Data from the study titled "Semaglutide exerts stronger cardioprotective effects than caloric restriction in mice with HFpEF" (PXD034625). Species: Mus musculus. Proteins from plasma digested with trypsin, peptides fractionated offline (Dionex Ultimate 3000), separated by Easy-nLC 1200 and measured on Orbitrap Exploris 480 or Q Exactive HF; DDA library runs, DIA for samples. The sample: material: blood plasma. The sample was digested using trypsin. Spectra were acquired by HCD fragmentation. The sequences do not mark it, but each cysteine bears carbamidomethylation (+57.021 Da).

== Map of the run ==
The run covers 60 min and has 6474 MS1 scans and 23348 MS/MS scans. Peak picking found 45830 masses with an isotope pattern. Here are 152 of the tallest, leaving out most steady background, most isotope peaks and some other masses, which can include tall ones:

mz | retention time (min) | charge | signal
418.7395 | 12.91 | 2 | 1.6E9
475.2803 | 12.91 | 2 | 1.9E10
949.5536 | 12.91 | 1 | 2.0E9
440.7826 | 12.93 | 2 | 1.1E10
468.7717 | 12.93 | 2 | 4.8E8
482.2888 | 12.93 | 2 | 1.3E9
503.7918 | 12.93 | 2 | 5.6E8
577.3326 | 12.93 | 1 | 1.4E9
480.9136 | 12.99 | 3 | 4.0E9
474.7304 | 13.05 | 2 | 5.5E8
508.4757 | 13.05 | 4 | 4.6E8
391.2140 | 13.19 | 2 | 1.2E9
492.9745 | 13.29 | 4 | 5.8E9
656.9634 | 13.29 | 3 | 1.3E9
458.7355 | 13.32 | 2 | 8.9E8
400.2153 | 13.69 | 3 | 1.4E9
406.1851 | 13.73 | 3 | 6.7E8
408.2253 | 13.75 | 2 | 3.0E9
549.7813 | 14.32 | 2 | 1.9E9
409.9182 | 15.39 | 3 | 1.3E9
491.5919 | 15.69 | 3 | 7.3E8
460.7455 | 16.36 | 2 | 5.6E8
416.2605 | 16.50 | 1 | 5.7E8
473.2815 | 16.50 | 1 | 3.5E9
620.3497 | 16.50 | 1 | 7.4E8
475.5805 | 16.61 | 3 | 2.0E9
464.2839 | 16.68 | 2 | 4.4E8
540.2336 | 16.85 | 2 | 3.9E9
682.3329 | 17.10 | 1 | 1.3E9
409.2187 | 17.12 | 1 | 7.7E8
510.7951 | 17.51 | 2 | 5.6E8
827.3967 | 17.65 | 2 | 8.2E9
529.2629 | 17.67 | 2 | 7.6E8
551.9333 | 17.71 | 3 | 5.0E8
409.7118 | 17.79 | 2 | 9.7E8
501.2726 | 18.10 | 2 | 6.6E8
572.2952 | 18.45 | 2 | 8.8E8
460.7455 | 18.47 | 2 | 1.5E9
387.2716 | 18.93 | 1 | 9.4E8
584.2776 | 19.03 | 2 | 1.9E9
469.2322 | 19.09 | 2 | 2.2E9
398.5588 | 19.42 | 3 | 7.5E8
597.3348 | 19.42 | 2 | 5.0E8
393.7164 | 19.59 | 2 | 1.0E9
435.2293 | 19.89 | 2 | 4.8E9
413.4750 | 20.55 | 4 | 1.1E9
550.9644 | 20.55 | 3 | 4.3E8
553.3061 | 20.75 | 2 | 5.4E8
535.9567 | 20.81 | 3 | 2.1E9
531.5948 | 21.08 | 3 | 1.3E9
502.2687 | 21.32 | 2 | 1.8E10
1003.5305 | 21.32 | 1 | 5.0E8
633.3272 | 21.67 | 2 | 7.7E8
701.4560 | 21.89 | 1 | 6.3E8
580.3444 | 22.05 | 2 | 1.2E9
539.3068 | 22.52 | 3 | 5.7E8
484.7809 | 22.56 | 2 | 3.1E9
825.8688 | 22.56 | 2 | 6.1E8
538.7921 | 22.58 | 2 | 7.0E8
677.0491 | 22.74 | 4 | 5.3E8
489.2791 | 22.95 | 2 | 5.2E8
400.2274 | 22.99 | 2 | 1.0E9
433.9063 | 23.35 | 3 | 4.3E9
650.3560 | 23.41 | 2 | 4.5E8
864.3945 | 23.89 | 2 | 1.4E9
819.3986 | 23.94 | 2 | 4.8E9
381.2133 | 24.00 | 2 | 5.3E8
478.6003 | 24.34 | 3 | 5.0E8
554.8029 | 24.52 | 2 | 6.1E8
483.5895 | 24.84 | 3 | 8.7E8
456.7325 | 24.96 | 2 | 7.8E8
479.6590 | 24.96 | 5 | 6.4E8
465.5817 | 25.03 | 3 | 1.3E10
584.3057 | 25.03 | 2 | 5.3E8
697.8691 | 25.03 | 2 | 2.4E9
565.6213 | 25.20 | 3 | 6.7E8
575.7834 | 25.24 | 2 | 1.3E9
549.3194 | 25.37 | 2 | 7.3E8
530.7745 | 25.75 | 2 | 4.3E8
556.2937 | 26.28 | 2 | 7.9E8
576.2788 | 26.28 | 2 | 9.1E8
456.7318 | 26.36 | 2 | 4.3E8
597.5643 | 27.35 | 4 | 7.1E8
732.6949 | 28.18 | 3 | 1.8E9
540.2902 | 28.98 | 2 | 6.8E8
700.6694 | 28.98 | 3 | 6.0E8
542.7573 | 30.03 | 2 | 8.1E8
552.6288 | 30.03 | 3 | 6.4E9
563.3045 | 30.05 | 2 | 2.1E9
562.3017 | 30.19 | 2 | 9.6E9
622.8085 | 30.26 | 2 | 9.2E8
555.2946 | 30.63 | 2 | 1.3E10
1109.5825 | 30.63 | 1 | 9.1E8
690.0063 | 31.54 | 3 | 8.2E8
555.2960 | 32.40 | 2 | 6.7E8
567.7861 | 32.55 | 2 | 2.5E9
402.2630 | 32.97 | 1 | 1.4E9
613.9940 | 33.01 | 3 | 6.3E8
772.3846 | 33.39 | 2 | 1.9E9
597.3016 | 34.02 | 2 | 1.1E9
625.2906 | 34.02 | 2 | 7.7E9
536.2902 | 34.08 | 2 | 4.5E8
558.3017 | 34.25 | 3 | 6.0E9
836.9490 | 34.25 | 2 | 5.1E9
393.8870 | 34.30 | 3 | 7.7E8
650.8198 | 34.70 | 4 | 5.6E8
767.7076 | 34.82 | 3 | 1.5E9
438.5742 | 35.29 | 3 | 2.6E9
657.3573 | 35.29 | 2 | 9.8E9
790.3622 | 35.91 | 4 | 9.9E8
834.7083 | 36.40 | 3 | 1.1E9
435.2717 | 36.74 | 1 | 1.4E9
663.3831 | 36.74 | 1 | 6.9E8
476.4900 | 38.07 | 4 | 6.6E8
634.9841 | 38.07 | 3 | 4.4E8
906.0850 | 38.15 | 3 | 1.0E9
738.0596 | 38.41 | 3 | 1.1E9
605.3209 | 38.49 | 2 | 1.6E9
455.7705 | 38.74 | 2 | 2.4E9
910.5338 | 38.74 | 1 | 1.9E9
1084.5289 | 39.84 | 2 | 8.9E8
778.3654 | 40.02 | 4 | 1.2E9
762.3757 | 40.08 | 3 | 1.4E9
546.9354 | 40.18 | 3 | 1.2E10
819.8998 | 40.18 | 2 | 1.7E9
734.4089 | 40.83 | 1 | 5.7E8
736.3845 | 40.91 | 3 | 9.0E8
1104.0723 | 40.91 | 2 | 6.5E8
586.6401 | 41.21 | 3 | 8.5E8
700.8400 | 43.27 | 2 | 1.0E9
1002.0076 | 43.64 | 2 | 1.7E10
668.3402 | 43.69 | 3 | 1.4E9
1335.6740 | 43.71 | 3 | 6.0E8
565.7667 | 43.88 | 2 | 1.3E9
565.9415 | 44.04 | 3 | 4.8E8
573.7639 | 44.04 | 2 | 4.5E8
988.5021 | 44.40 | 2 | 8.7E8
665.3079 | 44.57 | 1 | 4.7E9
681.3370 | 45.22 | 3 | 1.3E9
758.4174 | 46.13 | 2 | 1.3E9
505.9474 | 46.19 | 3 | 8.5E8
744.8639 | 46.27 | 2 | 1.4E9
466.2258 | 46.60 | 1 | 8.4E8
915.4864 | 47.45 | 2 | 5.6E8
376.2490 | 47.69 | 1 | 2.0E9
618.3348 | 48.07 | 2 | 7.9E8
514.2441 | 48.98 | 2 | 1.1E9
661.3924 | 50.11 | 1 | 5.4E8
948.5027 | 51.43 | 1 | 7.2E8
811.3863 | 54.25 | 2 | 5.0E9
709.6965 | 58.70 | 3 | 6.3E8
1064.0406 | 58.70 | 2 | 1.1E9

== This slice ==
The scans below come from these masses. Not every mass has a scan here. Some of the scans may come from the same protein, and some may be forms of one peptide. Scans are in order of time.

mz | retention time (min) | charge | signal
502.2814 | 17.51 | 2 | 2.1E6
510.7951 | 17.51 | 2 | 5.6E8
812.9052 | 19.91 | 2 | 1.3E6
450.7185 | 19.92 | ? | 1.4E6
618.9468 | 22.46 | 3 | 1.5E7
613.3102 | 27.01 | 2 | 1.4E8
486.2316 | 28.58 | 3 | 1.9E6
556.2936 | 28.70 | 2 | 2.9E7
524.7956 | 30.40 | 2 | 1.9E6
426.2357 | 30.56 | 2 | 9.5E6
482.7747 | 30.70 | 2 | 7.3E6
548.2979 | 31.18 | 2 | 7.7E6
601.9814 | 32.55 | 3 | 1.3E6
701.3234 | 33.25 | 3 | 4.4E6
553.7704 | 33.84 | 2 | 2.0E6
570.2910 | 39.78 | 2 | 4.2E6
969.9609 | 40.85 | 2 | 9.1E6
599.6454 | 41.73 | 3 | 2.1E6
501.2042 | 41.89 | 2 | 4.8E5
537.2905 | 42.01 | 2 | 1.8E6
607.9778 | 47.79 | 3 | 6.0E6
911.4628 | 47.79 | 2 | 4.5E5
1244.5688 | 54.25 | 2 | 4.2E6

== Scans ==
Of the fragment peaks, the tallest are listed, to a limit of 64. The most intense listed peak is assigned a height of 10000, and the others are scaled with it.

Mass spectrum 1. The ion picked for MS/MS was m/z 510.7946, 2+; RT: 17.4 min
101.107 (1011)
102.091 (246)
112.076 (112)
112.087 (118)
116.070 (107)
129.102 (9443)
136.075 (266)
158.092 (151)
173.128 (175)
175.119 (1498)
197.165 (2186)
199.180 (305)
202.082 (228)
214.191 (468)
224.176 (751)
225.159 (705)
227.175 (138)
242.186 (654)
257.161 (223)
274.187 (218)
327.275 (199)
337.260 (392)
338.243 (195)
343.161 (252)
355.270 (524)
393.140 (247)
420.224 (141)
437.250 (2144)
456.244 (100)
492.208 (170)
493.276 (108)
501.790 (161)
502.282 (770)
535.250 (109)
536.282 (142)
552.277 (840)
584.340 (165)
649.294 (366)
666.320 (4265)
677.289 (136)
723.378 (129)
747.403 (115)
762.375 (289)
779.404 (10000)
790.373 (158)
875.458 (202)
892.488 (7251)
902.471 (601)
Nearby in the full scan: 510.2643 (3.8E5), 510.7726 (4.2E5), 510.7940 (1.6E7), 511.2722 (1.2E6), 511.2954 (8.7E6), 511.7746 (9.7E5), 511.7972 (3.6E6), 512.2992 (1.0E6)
Marked peaks:
* 101.107 = a1
* 112.087 = immonium R-17
* 136.075 = immonium Y
* 158.092 = y1-17
* 175.119 = y1
* 199.180 = internal-LI-28
* 214.191 = a2
* 224.176 = b2-18
* 225.159 = b2-17
* 227.175 = internal-LI
* 242.186 = b2
* 257.161 = y2-17
* 274.187 = y2
* 327.275 = a3
* 337.260 = b3-18
* 338.243 = b3-17
* 343.161 = internal-IND
* 355.270 = b3
* 393.140 = internal-NDY
* 420.224 = y3-17
* 437.250 = y3
* 456.244 = internal-LIND
* 492.208 = internal-NDYV
* 501.790 = parent-18^2
* 502.282 = parent-17^2
* 535.250 = y4-17
* 552.277 = y4
* 584.340 = b5
* 649.294 = y5-17
* 666.320 = y5
* 747.403 = b6
* 762.375 = y6-17
* 779.404 = y6
* 875.458 = y7-17
* 892.488 = y7
Peptide: KLINDYVR [secure, 99%]
Protein: Serine protease inhibitor A3N (Serpina3n, Q91WP6) (or a close relative)

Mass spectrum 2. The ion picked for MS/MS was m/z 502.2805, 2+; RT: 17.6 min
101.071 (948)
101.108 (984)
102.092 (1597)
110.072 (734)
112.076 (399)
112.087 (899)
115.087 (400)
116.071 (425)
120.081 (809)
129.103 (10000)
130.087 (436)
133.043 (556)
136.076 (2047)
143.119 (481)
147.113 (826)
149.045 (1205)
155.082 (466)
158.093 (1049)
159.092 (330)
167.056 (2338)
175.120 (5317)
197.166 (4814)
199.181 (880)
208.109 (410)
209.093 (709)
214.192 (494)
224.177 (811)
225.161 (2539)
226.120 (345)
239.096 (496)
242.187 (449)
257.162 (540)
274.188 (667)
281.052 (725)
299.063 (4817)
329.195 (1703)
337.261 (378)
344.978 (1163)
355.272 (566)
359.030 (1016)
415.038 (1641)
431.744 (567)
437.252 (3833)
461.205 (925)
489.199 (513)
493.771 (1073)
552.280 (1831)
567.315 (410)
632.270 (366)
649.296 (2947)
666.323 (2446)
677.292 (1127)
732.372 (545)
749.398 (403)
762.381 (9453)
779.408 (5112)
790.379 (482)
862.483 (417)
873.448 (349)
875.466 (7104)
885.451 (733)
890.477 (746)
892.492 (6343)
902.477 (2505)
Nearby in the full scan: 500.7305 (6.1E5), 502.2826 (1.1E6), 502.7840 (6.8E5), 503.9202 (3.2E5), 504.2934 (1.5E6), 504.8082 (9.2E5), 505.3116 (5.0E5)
Compared with scan 1, this peptide measures about 17.03 Da lighter. The peaks in common include scan 1's b2, b3, y1, y2, y3 and y4. Moved by the same mass: that scan's b5 to 567.315, y5 to 649.296, y6 to 762.381, y7 to 875.466.
Marked peaks:
* 101.108 = a1
* 112.087 = immonium R-17
* 136.076 = immonium Y
* 158.093 = y1-17
* 175.120 = y1
* 214.192 = a2
* 224.177 = b2-18
* 225.161 = b2-17
* 242.187 = b2
* 257.162 = y2-17
* 274.188 = y2
* 337.261 = b3-18
* 355.272 = b3
* 437.252 = y3
* 489.199 = internal-IN(-17.03)DY
* 493.771 = parent-17^2
* 552.280 = y4
* 567.315 = b5
* 632.270 = y5-17
* 649.296 = y5
* 762.381 = y6
* 875.466 = y7
Peptide: KLIN(-17.03)DYVR [favoured, 75%]; alternatively something else [outside chance, 25%]
Protein: Serine protease inhibitor A3N (Serpina3n, Q91WP6) (or a close relative), if the peptide is right

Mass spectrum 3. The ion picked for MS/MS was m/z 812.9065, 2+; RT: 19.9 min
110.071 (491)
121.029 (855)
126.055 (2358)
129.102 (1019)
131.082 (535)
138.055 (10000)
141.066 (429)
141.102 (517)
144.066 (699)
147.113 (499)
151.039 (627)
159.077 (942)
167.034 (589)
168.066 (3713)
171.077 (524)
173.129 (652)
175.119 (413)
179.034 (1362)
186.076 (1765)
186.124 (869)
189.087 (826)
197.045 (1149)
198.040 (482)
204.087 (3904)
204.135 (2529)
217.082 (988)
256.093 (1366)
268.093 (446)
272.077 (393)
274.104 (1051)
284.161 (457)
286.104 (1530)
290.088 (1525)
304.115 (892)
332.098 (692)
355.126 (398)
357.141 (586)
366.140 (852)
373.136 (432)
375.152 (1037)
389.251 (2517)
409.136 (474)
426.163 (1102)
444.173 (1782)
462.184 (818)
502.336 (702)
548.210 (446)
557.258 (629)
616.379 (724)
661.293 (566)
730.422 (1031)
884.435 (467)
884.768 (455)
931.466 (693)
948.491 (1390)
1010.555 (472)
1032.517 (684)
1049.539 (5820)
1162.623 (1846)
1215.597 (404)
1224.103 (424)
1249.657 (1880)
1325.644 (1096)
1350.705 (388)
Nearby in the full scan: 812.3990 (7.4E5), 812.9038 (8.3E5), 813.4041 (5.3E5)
Marked peaks: no ion series assigned
Peptide: not identified

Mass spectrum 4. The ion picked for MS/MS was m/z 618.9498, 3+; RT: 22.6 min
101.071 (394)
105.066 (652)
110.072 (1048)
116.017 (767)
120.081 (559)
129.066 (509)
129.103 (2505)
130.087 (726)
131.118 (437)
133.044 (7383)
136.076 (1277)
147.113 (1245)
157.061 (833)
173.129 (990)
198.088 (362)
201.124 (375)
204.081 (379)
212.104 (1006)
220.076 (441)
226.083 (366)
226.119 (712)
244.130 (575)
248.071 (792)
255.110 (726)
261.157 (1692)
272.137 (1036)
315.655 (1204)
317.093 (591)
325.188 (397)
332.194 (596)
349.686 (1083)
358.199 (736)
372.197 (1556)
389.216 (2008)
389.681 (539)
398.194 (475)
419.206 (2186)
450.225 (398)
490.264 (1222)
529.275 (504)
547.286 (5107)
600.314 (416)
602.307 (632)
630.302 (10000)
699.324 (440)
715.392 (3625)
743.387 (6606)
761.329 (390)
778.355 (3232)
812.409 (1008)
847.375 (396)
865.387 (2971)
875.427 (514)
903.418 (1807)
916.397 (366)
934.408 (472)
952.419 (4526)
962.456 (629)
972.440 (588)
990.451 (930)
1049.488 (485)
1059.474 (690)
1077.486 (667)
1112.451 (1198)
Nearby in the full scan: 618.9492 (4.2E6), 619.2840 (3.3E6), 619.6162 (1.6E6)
Marked peaks:
* 101.071 = internal-AG-28
* 120.081 = immonium F
* 129.066 = internal-AG
* 129.103 = y1-18
* 130.087 = y1-17
* 133.044 = immonium C(cam)
* 147.113 = y1
* 212.104 = internal-PN
* 220.076 = internal-CS-28
* 244.130 = y2-17
* 248.071 = internal-CS
* 255.110 = b2-17
* 261.157 = y2
* 272.137 = b2
* 315.655 = b5^2
* 325.188 = internal-PNL
* 332.194 = y3
* 372.197 = b6^2
* 389.216 = y4
* 389.681 = y8^2
* 419.206 = b3
* 490.264 = y5
* 529.275 = y6-18
* 547.286 = y6
* 600.314 = y7-18
* 602.307 = a5
* 630.302 = b5
* 715.392 = a6
* 743.387 = b6
* 761.329 = y8-17
* 778.355 = y8
* 847.375 = y9-18
* 865.387 = y9
* 875.427 = a7
* 903.418 = b7
* 934.408 = y10-18
* 952.419 = y10
* 962.456 = a8
* 972.440 = b8-18
* 990.451 = b8
* 1049.488 = a9
* 1059.474 = b9-18
* 1077.486 = b9
* 1112.451 = y11
Peptide: DRFPNLCSSCAGTGANK [probable, 90%]
Protein: Lactotransferrin (Ltf, P08071)

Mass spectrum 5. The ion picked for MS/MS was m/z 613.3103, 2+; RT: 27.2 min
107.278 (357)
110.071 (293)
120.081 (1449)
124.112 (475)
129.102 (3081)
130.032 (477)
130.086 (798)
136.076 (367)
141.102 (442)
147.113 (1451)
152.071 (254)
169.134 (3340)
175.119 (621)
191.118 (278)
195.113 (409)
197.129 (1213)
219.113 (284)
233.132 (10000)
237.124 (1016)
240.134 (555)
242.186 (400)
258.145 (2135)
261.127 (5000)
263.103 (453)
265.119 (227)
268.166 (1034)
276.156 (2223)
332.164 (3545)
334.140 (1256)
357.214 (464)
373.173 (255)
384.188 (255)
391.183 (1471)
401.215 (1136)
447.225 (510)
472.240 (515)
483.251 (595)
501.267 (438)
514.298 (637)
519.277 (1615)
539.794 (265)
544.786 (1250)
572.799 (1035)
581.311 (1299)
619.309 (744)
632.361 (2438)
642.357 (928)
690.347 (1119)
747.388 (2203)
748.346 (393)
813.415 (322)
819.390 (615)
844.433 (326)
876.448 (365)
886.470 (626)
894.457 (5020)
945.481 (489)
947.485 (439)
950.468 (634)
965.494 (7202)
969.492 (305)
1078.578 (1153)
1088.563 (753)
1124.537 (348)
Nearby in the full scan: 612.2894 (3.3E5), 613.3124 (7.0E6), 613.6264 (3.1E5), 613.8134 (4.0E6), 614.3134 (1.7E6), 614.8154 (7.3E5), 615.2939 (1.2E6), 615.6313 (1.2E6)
Marked peaks: no ion series assigned
Peptide: unassigned

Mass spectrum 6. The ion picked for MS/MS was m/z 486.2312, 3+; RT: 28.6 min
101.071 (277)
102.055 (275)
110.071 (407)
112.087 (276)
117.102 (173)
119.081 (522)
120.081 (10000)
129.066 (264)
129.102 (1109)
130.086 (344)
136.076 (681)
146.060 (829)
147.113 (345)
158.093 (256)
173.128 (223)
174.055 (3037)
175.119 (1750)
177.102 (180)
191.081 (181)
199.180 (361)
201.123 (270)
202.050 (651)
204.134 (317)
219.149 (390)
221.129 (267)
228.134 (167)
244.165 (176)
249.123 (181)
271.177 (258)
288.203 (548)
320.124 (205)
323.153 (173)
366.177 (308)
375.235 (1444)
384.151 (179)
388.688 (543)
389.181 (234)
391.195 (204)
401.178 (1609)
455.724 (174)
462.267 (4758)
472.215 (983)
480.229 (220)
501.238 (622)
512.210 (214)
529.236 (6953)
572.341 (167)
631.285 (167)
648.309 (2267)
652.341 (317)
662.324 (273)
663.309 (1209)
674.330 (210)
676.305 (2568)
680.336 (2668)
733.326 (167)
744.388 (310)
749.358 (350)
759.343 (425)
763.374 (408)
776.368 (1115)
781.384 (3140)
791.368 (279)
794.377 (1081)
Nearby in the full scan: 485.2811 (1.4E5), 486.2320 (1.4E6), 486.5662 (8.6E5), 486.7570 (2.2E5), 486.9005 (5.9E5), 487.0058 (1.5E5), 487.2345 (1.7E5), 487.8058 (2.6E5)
Marked peaks:
* 101.071 = internal-AG-28
* 102.055 = immonium E
* 112.087 = immonium R-17
* 120.081 = immonium F
* 129.066 = internal-AG
* 158.093 = y1-17
* 173.128 = internal-SL-28
* 175.119 = y1
* 201.123 = internal-SL
* 221.129 = internal-FT-28
* 249.123 = internal-FT
* 271.177 = y2-17
* 288.203 = y2
* 320.124 = internal-TW(+31.99)
* 375.235 = y3
* 384.151 = b3-17
* 389.181 = b7^2
* 391.195 = y6^2
* 401.178 = b3
* 455.724 = y7-18^2
* 462.267 = y4
* 472.215 = b4
* 480.229 = parent-18^3
* 501.238 = a5
* 512.210 = b5-17
* 529.236 = b5
* 648.309 = a6
* 662.324 = y5-18
* 663.309 = y5-17
* 676.305 = b6
* 680.336 = y5
* 759.343 = b7-18
* 763.374 = y6-18
* 781.384 = y6
Peptide: REDAGFTW(+31.99)SSLR [probable, 90%]
Protein: Lactotransferrin (Ltf, P08071)

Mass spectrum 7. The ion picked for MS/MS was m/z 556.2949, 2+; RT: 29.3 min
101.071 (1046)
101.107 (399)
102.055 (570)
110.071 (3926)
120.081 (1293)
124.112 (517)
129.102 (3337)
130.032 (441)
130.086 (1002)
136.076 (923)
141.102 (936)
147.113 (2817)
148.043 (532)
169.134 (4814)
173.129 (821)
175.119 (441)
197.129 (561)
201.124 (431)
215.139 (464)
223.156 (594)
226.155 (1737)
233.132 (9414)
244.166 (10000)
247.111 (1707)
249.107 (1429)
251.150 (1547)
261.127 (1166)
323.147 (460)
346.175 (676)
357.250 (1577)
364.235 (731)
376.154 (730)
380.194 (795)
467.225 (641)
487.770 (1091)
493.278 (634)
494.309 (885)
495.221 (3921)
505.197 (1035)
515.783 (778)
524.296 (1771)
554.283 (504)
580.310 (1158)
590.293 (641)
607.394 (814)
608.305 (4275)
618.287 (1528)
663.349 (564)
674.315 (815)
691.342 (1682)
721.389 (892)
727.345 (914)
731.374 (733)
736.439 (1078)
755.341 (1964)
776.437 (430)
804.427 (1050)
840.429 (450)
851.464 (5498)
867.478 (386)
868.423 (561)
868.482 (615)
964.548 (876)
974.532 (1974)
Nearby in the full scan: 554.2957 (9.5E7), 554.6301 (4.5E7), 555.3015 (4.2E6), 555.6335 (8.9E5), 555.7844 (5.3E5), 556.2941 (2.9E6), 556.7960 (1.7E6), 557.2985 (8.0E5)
Marked peaks:
* 101.107 = immonium K
* 102.055 = immonium E
* 110.071 = immonium H
* 129.102 = y1-18
* 130.086 = y1-17
* 147.113 = y1
* 197.129 = b2-64
* 223.156 = internal-LH-28
* 226.155 = y2-18
* 233.132 = a2
* 244.166 = y2
* 251.150 = internal-LH
* 261.127 = b2
* 357.250 = y3
* 364.235 = internal-LHL
* 376.154 = b3
* 380.194 = internal-ELH
* 493.278 = internal-ELHL
* 494.309 = y4
* 495.221 = internal-DELH
* 505.197 = b4
* 524.296 = parent-64^2
* 554.283 = b5-64
* 607.394 = y5
* 618.287 = b5
* 691.342 = b6-64
* 727.345 = a6
* 736.439 = y6
* 755.341 = b6
* 804.427 = b7-64
* 840.429 = a7
* 851.464 = y7
* 868.423 = b7
* 964.548 = y8
Peptide: M(+15.99)IDELHLPK [secure, 99%]
Protein: Serine protease inhibitor A3N (Serpina3n, Q91WP6)

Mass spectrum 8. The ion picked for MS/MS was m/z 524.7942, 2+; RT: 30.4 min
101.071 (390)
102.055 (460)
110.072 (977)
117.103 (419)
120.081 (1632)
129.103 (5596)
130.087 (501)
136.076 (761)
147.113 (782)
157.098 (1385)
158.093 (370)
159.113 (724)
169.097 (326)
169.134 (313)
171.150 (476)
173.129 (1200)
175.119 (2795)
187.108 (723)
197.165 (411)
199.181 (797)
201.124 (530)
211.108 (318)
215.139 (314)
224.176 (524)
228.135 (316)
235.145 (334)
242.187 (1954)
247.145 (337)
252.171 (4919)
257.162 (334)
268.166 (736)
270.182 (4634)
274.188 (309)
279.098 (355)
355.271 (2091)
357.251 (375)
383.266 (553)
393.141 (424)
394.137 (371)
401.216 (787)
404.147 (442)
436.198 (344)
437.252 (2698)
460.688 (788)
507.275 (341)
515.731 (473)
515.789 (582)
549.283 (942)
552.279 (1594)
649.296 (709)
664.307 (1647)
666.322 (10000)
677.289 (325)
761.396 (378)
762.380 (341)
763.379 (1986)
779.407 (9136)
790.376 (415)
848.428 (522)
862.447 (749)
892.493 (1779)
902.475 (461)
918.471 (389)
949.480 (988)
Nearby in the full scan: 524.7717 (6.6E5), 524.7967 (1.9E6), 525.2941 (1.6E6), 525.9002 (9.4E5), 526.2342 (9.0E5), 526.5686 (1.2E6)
Against scan 1, the neutral mass is about 28.00 Da heavier. The peaks in common include that scan's y1, y2, y3, y4, y5, y6 and y7. Moved by the same mass: that scan's b2 to 270.182, b3 to 383.266.
Marked peaks:
* 129.103 = a1
* 136.076 = immonium Y
* 158.093 = y1-17
* 175.119 = y1
* 228.135 = internal-IN
* 242.187 = a2
* 252.171 = b2-18
* 257.162 = y2-17
* 270.182 = b2
* 274.188 = y2
* 279.098 = internal-DY
* 355.271 = a3
* 383.266 = b3
* 393.141 = internal-NDY
* 437.252 = y3
* 515.789 = parent-18^2
* 552.279 = y4
* 649.296 = y5-17
* 666.322 = y5
* 761.396 = y6-18
* 762.380 = y6-17
* 779.407 = y6
* 892.493 = y7
Peptide: K(+27.99)LINDYVR [favoured, 80%]; alternatively (+27.99)-KLINDYVR [outside chance, 10%]
Protein: Serine protease inhibitor A3N (Serpina3n, Q91WP6) (or a close relative)

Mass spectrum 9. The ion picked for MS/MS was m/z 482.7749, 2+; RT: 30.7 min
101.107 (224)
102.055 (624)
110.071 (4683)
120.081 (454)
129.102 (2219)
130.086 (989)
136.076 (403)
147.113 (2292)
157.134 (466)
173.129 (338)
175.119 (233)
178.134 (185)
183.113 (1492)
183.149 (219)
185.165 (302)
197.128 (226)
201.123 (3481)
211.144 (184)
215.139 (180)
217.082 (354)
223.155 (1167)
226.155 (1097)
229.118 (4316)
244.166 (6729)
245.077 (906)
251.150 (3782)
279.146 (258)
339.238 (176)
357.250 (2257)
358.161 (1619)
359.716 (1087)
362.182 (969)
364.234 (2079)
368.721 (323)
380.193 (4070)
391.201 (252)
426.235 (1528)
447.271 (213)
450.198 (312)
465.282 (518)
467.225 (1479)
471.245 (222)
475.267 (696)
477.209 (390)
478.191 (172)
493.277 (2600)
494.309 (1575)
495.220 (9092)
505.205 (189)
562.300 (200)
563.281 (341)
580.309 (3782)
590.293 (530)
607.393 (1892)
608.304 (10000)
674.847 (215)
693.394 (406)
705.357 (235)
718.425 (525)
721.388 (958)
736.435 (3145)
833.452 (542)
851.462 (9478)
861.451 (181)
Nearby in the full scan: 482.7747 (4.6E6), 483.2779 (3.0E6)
Compared with scan 7, this peptide measures about 147.04 Da lighter. The peaks in common include that scan's y1, y2, y3, y4, y5, y6 and y7. Moved by the same mass: that scan's b3 to 229.118 (b2 here), b4 to 358.161 (b3 here), b5 to 471.245 (b4 here), b6 to 608.304 (b5 here), b7 to 721.388 (b6 here).
Marked peaks:
* 101.107 = immonium K
* 102.055 = immonium E
* 110.071 = immonium H
* 129.102 = y1-18
* 130.086 = y1-17
* 147.113 = y1
* 183.149 = internal-LP-28
* 201.123 = a2
* 211.144 = internal-LP
* 217.082 = internal-DE-28
* 223.155 = internal-LH-28
* 226.155 = y2-18
* 229.118 = b2
* 244.166 = y2
* 245.077 = internal-DE
* 251.150 = internal-LH
* 339.238 = y3-18
* 357.250 = y3
* 358.161 = b3
* 359.716 = y6-18^2
* 362.182 = internal-ELH-18
* 364.234 = internal-LHL
* 368.721 = y6^2
* 380.193 = internal-ELH
* 426.235 = y7^2
* 471.245 = b4
* 493.277 = internal-ELHL
* 494.309 = y4
* 495.220 = internal-DELH
* 580.309 = a5
* 590.293 = b5-18
* 607.393 = y5
* 608.304 = b5
* 693.394 = a6
* 718.425 = y6-18
* 721.388 = b6
* 736.435 = y6
* 833.452 = y7-18
* 851.462 = y7
Peptide: IDELHLPK [secure, 99%]
Protein: Serine protease inhibitor A3N (Serpina3n, Q91WP6)

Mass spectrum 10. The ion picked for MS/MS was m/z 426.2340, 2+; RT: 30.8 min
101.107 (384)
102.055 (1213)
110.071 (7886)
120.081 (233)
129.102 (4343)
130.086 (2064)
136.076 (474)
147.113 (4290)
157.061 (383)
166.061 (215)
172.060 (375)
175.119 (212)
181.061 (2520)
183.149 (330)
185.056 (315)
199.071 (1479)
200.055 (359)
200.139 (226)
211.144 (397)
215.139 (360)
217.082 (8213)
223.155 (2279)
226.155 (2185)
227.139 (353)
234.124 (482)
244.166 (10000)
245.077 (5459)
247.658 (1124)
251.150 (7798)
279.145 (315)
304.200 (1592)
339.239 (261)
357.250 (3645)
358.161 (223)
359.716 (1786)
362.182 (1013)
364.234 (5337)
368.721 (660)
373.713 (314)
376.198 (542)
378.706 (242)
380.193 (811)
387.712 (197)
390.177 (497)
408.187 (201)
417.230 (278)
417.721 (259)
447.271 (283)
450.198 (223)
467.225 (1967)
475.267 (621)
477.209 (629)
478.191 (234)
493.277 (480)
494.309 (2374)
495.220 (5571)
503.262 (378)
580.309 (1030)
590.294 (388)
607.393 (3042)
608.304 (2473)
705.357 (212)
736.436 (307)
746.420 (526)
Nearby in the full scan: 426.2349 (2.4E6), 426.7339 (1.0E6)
Compared with scan 9, the neutral mass is about 113.08 Da lighter. Shared peaks include scan 9's y1, y2, y3, y4, y5, y6 and y6^2. Shifted by that mass: that scan's b3 to 245.077 (b2 here), b4 to 358.161 (b3 here), b5 to 495.220 (b4 here), b6 to 608.304 (b5 here).
Marked peaks:
* 101.107 = immonium K
* 102.055 = immonium E
* 110.071 = immonium H
* 129.102 = y1-18
* 130.086 = y1-17
* 147.113 = y1
* 183.149 = internal-LP-28
* 211.144 = internal-LP
* 217.082 = a2
* 223.155 = internal-LH-28
* 226.155 = y2-18
* 227.139 = y2-17
* 244.166 = y2
* 245.077 = b2
* 247.658 = y4^2
* 251.150 = internal-LH
* 304.200 = y5^2
* 339.239 = y3-18
* 357.250 = y3
* 358.161 = b3
* 359.716 = y6-18^2
* 362.182 = internal-ELH-18
* 364.234 = internal-LHL
* 368.721 = y6^2
* 380.193 = internal-ELH
* 417.230 = parent-18^2
* 417.721 = parent-17^2
* 467.225 = a4
* 477.209 = b4-18
* 493.277 = internal-ELHL
* 494.309 = y4
* 495.220 = b4
* 580.309 = a5
* 590.294 = b5-18
* 607.393 = y5
* 608.304 = b5
* 705.357 = b6
* 736.436 = y6
Peptide: DELHLPK [secure, 99%]
Protein: Serine protease inhibitor A3N (Serpina3n, Q91WP6)

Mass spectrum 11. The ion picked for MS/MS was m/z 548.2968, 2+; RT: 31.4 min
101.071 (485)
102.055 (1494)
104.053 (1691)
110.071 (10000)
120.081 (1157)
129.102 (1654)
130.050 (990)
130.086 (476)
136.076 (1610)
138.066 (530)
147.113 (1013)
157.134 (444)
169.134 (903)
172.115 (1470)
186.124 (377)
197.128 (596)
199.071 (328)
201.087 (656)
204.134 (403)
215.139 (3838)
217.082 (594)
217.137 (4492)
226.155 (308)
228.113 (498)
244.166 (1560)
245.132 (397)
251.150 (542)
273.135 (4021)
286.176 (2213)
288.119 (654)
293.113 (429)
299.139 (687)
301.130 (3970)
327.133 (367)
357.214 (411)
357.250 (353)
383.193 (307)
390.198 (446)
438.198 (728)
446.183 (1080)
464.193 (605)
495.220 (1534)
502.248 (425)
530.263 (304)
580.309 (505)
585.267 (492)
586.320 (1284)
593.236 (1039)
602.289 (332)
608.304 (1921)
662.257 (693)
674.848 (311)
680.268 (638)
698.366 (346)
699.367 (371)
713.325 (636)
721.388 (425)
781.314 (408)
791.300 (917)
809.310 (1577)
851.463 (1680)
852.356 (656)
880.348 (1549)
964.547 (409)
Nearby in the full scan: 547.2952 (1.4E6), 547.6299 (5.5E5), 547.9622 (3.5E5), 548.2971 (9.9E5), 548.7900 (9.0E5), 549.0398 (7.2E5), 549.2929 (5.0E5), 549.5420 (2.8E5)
Compared with scan 7, this peptide measures about 16.00 Da lighter. Shared peaks include that scan's y1, y2, y3, y7 and y8. Moved by the same mass: scan 7's b2 to 245.132, b5 to 602.289.
Marked peaks:
* 102.055 = immonium E
* 104.053 = immonium M
* 110.071 = immonium H
* 129.102 = y1-18
* 130.086 = y1-17
* 147.113 = y1
* 217.137 = a2
* 226.155 = y2-18
* 244.166 = y2
* 245.132 = b2
* 357.250 = y3
* 495.220 = internal-DELH
* 602.289 = b5
* 851.463 = y7
* 964.547 = y8
Peptide: MIDELHLPK [secure, 99%]
Protein: Serine protease inhibitor A3N (Serpina3n, Q91WP6)

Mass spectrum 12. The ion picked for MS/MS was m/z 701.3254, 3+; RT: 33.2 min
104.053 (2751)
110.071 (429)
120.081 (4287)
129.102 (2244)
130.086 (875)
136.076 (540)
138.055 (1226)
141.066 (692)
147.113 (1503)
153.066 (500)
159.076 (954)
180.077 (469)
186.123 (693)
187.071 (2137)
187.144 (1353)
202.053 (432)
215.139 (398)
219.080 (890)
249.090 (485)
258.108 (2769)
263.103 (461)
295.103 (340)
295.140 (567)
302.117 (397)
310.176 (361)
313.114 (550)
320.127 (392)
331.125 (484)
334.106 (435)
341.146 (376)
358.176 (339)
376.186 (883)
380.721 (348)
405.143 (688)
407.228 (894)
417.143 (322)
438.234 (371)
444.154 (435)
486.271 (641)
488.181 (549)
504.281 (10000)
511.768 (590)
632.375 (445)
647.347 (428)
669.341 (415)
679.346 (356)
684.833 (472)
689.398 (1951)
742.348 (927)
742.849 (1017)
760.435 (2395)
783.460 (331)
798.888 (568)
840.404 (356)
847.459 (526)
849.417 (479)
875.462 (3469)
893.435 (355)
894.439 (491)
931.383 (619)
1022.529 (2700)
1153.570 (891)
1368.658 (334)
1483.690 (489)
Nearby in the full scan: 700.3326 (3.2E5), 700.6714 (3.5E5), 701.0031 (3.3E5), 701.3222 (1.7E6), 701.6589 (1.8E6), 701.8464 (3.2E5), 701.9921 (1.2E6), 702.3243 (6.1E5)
Marked peaks:
* 104.053 = immonium M
* 120.081 = immonium F
* 129.102 = y1-18
* 130.086 = y1-17
* 136.076 = immonium Y
* 147.113 = y1
* 159.076 = a2
* 186.123 = internal-GK
* 187.071 = b2
* 187.144 = internal-TL-28
* 215.139 = internal-TL
* 219.080 = internal-AM(+15.99)
* 249.090 = internal-M(+15.99)T
* 258.108 = b3
* 263.103 = internal-FD
* 302.117 = internal-AM(+15.99)T-18
* 310.176 = y2
* 320.127 = internal-AM(+15.99)T
* 331.125 = internal-DGGT
* 334.106 = internal-DAM(+15.99)
* 341.146 = b4-64
* 358.176 = internal-PPY
* 380.721 = y7^2
* 405.143 = b4
* 407.228 = y3
* 438.234 = y8^2
* 486.271 = y4-18
* 488.181 = b5-18
* 504.281 = y4
* 511.768 = y9^2
* 632.375 = y5
* 684.833 = y13^2
* 689.398 = y6
* 742.348 = y14^2
* 742.849 = y14^2 13C
* 760.435 = y7
* 798.888 = y15^2
* 840.404 = y16-18^2
* 849.417 = y16^2
* 875.462 = y8
* 931.383 = b10-18
* 1022.529 = y9
* 1153.570 = y10
* 1368.658 = y13
* 1483.690 = y14
Peptide: ADAM(+15.99)TLDGGTMFDAGKPPYK [secure, 99%]
Protein: Lactotransferrin (Ltf, P08071)

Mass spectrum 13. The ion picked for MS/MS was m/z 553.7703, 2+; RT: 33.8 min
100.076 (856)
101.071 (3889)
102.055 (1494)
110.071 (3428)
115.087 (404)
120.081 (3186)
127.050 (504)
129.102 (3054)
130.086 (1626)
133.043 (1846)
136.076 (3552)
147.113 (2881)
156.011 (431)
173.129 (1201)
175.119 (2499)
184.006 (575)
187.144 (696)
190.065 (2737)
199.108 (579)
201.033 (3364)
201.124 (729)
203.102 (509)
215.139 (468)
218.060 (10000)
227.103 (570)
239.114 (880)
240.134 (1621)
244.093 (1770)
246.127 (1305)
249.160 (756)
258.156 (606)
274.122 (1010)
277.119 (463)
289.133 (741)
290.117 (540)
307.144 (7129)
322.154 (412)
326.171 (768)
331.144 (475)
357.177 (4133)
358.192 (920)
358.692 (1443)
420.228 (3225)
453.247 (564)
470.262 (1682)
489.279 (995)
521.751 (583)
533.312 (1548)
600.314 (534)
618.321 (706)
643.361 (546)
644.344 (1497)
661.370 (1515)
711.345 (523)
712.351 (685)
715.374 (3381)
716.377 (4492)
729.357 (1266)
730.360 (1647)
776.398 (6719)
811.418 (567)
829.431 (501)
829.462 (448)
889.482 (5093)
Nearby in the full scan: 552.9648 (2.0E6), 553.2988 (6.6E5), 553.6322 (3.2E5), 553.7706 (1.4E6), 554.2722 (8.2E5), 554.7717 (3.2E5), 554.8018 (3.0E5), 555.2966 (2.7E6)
Marked peaks:
* 101.071 = immonium Q
* 129.102 = y1-18
* 130.086 = y1-17
* 133.043 = immonium C(cam)
* 147.113 = y1
* 190.065 = a2
* 218.060 = b2
* 289.133 = y2-18
* 290.117 = y2-17
* 307.144 = y2
* 331.144 = b3
* 357.177 = internal-IN(+0.98)Q
* 420.228 = y3
* 470.262 = internal-IN(+0.98)QL
* 533.312 = y4
* 644.344 = y5-17
* 661.370 = y5
* 776.398 = y6
* 889.482 = y7
Peptide: GCIN(+0.98)QLLCK [secure, 99%]
Protein: Selenoprotein P (Selenop, P70274)

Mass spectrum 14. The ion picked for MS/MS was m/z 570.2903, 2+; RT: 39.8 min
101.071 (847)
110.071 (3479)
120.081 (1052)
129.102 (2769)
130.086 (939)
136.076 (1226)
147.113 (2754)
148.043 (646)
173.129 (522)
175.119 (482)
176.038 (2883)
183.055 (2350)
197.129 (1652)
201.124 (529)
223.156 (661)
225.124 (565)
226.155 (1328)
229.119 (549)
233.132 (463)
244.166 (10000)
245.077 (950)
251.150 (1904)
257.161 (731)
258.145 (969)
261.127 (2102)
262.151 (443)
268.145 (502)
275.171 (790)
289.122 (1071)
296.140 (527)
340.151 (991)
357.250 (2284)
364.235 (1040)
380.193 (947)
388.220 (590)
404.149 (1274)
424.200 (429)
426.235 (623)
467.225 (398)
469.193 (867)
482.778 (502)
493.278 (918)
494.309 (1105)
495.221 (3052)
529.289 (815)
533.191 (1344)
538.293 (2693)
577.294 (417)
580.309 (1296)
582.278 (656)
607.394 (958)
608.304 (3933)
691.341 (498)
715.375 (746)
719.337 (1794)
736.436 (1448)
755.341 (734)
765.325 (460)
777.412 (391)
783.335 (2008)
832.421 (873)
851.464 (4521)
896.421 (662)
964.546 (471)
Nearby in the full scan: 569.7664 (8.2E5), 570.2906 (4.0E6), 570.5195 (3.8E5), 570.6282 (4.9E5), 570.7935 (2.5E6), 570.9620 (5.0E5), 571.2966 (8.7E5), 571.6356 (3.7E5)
Compared with scan 7, this peptide measures about 27.99 Da heavier. Shared peaks include scan 7's y1, y2, y3, y4, y5, y6, y7 and y8. Shifted by that mass: that scan's b2 to 289.122, b3 to 404.149, b4 to 533.191, b6 to 783.335, b7 to 896.421.
Marked peaks:
* 110.071 = immonium H
* 129.102 = y1-18
* 130.086 = y1-17
* 147.113 = y1
* 148.043 = a1
* 176.038 = b1
* 201.124 = internal-ID-28
* 223.156 = internal-LH-28
* 225.124 = b2-64
* 226.155 = y2-18
* 229.119 = internal-ID
* 244.166 = y2
* 245.077 = internal-DE
* 251.150 = internal-LH
* 261.127 = a2
* 289.122 = b2
* 340.151 = b3-64
* 357.250 = y3
* 364.235 = internal-LHL
* 380.193 = internal-ELH
* 404.149 = b3
* 426.235 = y7^2
* 469.193 = b4-64
* 482.778 = y8^2
* 493.278 = internal-ELHL
* 494.309 = y4
* 495.221 = internal-DELH
* 533.191 = b4
* 538.293 = parent-64^2
* 582.278 = b5-64
* 607.394 = y5
* 719.337 = b6-64
* 736.436 = y6
* 755.341 = a6
* 765.325 = b6-18
* 783.335 = b6
* 832.421 = b7-64
* 851.464 = y7
* 896.421 = b7
* 964.546 = y8
Peptide: (+27.99)-M(+15.99)IDELHLPK [probable, 90%]
Protein: Serine protease inhibitor A3N (Serpina3n, Q91WP6)

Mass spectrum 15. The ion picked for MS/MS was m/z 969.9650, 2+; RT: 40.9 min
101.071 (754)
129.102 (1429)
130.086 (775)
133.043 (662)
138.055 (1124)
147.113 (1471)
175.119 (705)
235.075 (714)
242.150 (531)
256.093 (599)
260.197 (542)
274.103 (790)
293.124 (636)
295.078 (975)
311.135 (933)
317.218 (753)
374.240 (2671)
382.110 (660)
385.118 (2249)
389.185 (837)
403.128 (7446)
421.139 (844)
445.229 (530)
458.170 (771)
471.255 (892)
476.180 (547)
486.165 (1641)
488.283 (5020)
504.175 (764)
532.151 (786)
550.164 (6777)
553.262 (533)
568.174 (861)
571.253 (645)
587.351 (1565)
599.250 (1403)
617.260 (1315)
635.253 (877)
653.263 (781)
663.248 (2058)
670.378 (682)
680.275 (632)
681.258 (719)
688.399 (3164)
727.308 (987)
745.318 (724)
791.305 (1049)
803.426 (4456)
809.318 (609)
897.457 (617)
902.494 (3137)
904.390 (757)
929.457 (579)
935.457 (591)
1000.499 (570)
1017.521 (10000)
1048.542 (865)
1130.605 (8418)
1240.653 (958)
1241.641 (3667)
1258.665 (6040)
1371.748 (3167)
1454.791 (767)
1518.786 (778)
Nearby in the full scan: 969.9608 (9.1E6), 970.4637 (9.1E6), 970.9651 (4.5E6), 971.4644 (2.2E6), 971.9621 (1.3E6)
Marked peaks:
* 101.071 = immonium Q
* 129.102 = y1-18
* 130.086 = y1-17
* 147.113 = y1
* 235.075 = internal-SM(+15.99)
* 242.150 = internal-LQ
* 256.093 = b3-18
* 260.197 = y2
* 274.103 = b3
* 295.078 = internal-M(+15.99)M(+15.99)
* 317.218 = y3
* 374.240 = y4
* 382.110 = internal-SM(+15.99)M(+15.99)
* 389.185 = internal-M(+15.99)LQ
* 403.128 = b4-18
* 421.139 = b4
* 471.255 = y5-17
* 488.283 = y5
* 504.175 = b5-64
* 550.164 = b5-18
* 568.174 = b5
* 587.351 = y6
* 617.260 = b6-64
* 653.263 = a6
* 663.248 = b6-18
* 681.258 = b6
* 688.399 = y7
* 745.318 = b7-64
* 791.305 = b7-18
* 803.426 = y8
* 809.318 = b7
* 902.494 = y9
* 904.390 = b8-18
* 1000.499 = y10-17
* 1017.521 = y10
* 1130.605 = y11
* 1240.653 = y12-18
* 1241.641 = y12-17
* 1258.665 = y12
* 1371.748 = y13
* 1454.791 = y14-64
* 1518.786 = y14
Peptide: EGSM(+15.99)M(+15.99)LQIDVDTVNGGLK [secure, 99%]
Protein: Methanethiol oxidase (Selenbp1, P17563)

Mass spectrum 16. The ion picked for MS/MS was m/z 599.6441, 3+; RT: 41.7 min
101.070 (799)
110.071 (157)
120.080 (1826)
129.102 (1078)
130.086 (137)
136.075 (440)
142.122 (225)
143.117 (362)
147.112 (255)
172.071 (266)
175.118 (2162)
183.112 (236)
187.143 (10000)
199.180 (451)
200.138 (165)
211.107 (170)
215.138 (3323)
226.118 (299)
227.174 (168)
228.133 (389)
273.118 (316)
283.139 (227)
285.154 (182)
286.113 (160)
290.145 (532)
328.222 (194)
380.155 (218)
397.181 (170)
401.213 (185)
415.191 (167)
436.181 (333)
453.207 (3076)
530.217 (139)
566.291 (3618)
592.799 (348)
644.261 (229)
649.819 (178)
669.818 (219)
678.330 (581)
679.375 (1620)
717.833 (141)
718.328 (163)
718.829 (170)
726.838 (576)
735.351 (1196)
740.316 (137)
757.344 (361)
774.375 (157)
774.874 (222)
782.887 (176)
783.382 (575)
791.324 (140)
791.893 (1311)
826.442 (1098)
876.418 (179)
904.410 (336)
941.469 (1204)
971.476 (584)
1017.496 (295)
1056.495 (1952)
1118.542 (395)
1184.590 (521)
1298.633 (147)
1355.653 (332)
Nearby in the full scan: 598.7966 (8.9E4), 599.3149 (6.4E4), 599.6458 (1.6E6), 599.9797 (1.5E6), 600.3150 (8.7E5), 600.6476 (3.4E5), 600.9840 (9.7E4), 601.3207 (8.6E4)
Marked peaks:
* 120.080 = immonium F
* 136.075 = immonium Y
* 172.071 = internal-NG
* 175.118 = y1
* 187.143 = a2
* 199.180 = internal-LL-28
* 200.138 = internal-LN-28
* 215.138 = b2
* 227.174 = internal-LL
* 228.133 = internal-LN
* 273.118 = y2-17
* 285.154 = internal-LNG
* 286.113 = internal-NGN
* 290.145 = y2
* 328.222 = b3
* 415.191 = internal-GNKD
* 436.181 = y3-17
* 453.207 = y3
* 566.291 = y4
* 592.799 = y9^2
* 649.819 = y10^2
* 669.818 = y11-17^2
* 678.330 = y11^2
* 679.375 = y5
* 726.838 = y12-17^2
* 735.351 = y12^2
* 782.887 = y13-18^2
* 783.382 = y13-17^2
* 791.893 = y13^2
* 826.442 = y6
* 941.469 = y7
* 971.476 = b9
* 1056.495 = y8
* 1118.542 = b10
* 1184.590 = y9
* 1298.633 = y10
* 1355.653 = y11
Peptide: TLLNGNKDDFLIYDR [secure, 99%]
Protein: Selenoprotein P (Selenop, P70274)

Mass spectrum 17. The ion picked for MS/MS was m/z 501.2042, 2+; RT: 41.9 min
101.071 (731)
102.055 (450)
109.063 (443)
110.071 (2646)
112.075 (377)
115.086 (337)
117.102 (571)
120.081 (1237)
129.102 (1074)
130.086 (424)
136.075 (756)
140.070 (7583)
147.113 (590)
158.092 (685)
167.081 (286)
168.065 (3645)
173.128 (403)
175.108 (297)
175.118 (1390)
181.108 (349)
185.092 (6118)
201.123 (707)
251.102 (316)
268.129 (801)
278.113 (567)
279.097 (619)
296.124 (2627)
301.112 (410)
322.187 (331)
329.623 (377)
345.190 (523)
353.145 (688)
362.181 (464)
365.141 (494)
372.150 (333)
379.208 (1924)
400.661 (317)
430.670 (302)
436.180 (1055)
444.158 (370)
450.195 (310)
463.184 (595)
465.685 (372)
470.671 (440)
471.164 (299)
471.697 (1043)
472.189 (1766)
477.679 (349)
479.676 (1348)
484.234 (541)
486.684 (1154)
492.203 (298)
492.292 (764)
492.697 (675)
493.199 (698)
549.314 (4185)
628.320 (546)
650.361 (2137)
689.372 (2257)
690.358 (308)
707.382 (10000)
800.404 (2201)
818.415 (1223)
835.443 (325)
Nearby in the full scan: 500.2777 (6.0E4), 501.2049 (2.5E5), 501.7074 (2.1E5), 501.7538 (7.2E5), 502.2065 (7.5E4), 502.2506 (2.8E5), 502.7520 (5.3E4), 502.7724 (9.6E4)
Marked peaks: no ion series assigned
Peptide: no peptide assigned

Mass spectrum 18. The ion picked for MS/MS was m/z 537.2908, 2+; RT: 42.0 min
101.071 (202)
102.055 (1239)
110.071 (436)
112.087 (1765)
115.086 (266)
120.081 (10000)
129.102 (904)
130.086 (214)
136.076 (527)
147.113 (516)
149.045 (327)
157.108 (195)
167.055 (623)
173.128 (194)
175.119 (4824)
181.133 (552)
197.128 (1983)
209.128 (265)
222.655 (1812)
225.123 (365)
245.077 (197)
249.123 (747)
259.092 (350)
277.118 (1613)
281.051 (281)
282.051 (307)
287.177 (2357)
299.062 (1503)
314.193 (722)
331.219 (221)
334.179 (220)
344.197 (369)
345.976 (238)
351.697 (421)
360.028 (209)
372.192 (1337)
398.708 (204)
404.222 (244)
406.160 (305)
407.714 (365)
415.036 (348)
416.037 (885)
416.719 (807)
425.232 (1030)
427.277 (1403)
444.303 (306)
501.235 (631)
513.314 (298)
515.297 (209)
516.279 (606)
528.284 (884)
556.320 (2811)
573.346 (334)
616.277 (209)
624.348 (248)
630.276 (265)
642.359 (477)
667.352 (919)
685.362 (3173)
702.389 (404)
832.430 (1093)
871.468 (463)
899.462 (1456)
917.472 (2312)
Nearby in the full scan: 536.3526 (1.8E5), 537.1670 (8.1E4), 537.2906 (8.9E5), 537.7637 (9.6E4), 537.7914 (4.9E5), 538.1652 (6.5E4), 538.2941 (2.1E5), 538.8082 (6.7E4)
Marked peaks:
* 101.071 = immonium Q
* 102.055 = immonium E
* 112.087 = immonium R-17
* 120.081 = immonium F
* 157.108 = y1-18
* 175.119 = y1
* 197.128 = a2
* 225.123 = b2
* 249.123 = internal-FE-28
* 259.092 = internal-EE
* 277.118 = internal-FE
* 287.177 = y4^2
* 314.193 = y2-17
* 331.219 = y2
* 344.197 = a3
* 351.697 = y5^2
* 372.192 = b3
* 406.160 = internal-FEE
* 416.719 = y6-17^2
* 425.232 = y6^2
* 427.277 = y3-17
* 444.303 = y3
* 501.235 = b4
* 528.284 = parent-18^2
* 556.320 = y4-17
* 573.346 = y4
* 630.276 = b5
* 685.362 = y5-17
* 702.389 = y5
* 832.430 = y6-17
* 871.468 = a7
* 899.462 = b7
Peptide: (-17.03)-QLFEELRR [probable, 90%]
Protein: Pyruvate kinase PKM (Pkm, P52480) (or a close relative)

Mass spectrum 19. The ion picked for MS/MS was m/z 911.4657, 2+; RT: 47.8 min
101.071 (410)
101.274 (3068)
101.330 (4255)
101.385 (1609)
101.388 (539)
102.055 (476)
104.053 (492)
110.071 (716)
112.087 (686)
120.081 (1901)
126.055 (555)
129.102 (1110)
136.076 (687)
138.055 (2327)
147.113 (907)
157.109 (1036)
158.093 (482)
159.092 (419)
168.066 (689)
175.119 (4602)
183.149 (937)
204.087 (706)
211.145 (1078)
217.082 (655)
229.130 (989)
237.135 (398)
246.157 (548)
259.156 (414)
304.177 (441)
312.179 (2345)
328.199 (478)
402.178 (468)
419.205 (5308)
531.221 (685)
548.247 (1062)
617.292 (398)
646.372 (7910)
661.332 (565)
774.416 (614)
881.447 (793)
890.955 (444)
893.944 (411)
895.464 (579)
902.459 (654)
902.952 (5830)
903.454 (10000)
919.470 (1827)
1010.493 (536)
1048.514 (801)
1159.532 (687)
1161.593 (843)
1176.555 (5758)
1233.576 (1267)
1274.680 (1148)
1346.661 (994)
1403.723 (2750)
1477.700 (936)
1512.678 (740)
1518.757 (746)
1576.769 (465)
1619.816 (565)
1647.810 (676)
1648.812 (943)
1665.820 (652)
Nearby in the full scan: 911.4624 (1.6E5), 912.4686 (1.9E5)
Marked peaks:
* 102.055 = immonium E
* 104.053 = immonium M
* 112.087 = immonium R-17
* 120.081 = immonium F
* 157.109 = y1-18
* 158.093 = y1-17
* 175.119 = y1
* 229.130 = y2-17
* 246.157 = y2
* 304.177 = b2
* 328.199 = y3-17
* 402.178 = b3-17
* 419.205 = b3
* 531.221 = b4-17
* 548.247 = b4
* 617.292 = b11^2
* 646.372 = y6
* 661.332 = b5
* 774.416 = b6
* 902.459 = parent-18^2
* 902.952 = parent-17^2
* 903.454 = b7
* 919.470 = y9
* 1048.514 = y10
* 1159.532 = b10-17
* 1161.593 = y11
* 1176.555 = b10
* 1233.576 = b11
* 1274.680 = y12
* 1346.661 = b12
* 1403.723 = y13
* 1477.700 = b13
* 1518.757 = y14
* 1576.769 = b14
* 1619.816 = a15
* 1647.810 = b15
* 1648.812 = b15 13C
* 1665.820 = y15
Peptide: RFDEILEASDGIMVAR [secure, 99%]
Protein: Pyruvate kinase PKM (Pkm, P52480)

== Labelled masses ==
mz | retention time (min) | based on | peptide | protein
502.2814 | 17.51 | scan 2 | KLIN(-17.03)DYVR (uncertain) | Serpina3n (or a close relative), if the peptide is right
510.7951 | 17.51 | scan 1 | KLINDYVR | Serpina3n (or a close relative)
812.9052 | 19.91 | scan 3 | unassigned | -
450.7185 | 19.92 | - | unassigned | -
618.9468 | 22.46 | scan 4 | DRFPNLCSSCAGTGANK | Ltf
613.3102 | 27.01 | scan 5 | unassigned | -
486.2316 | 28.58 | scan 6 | REDAGFTW(+31.99)SSLR | Ltf
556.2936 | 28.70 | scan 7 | M(+15.99)IDELHLPK | Serpina3n
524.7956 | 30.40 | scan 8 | K(+27.99)LINDYVR (site uncertain) | Serpina3n (or a close relative)
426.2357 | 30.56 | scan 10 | DELHLPK | Serpina3n
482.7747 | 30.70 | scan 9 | IDELHLPK | Serpina3n
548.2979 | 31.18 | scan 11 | MIDELHLPK | Serpina3n
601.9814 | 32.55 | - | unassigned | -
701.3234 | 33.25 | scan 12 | ADAM(+15.99)TLDGGTMFDAGKPPYK | Ltf
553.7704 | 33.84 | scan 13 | GCIN(+0.98)QLLCK | Selenop
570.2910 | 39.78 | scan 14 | (+27.99)-M(+15.99)IDELHLPK | Serpina3n
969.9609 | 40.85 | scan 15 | EGSM(+15.99)M(+15.99)LQIDVDTVNGGLK | Selenbp1
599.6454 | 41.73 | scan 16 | TLLNGNKDDFLIYDR | Selenop
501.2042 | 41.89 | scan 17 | unassigned | -
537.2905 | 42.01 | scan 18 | (-17.03)-QLFEELRR | Pkm (or a close relative)
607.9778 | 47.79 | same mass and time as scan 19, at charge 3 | RFDEILEASDGIMVAR | Pkm
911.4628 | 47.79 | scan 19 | RFDEILEASDGIMVAR | Pkm
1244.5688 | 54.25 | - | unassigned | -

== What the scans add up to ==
- Scans 1, 7, 8, 9, 10, 11 and 14: 4 peptides of Serine protease inhibitor A3N (Serpina3n, Q91WP6). These scans cover residues 176-183 and 305-313 of its 418 residues. 1 of the peptides could also come from a close relative. Scan 2 may belong here too.
- Scans 4, 6 and 12: 3 peptides of Lactotransferrin (Ltf, P08071). These scans cover residues 72-91, 182-198 and 459-470 of its 707 residues.
- Scans 13 and 16: 2 peptides of Selenoprotein P (Selenop, P70274). These scans cover residues 125-139 and 280-288 of its 380 residues.
- Scans 18 and 19: 2 peptides of Pyruvate kinase PKM (Pkm, P52480). These scans cover residues 279-294 and 393-400 of its 531 residues. 1 of the peptides could also come from a close relative.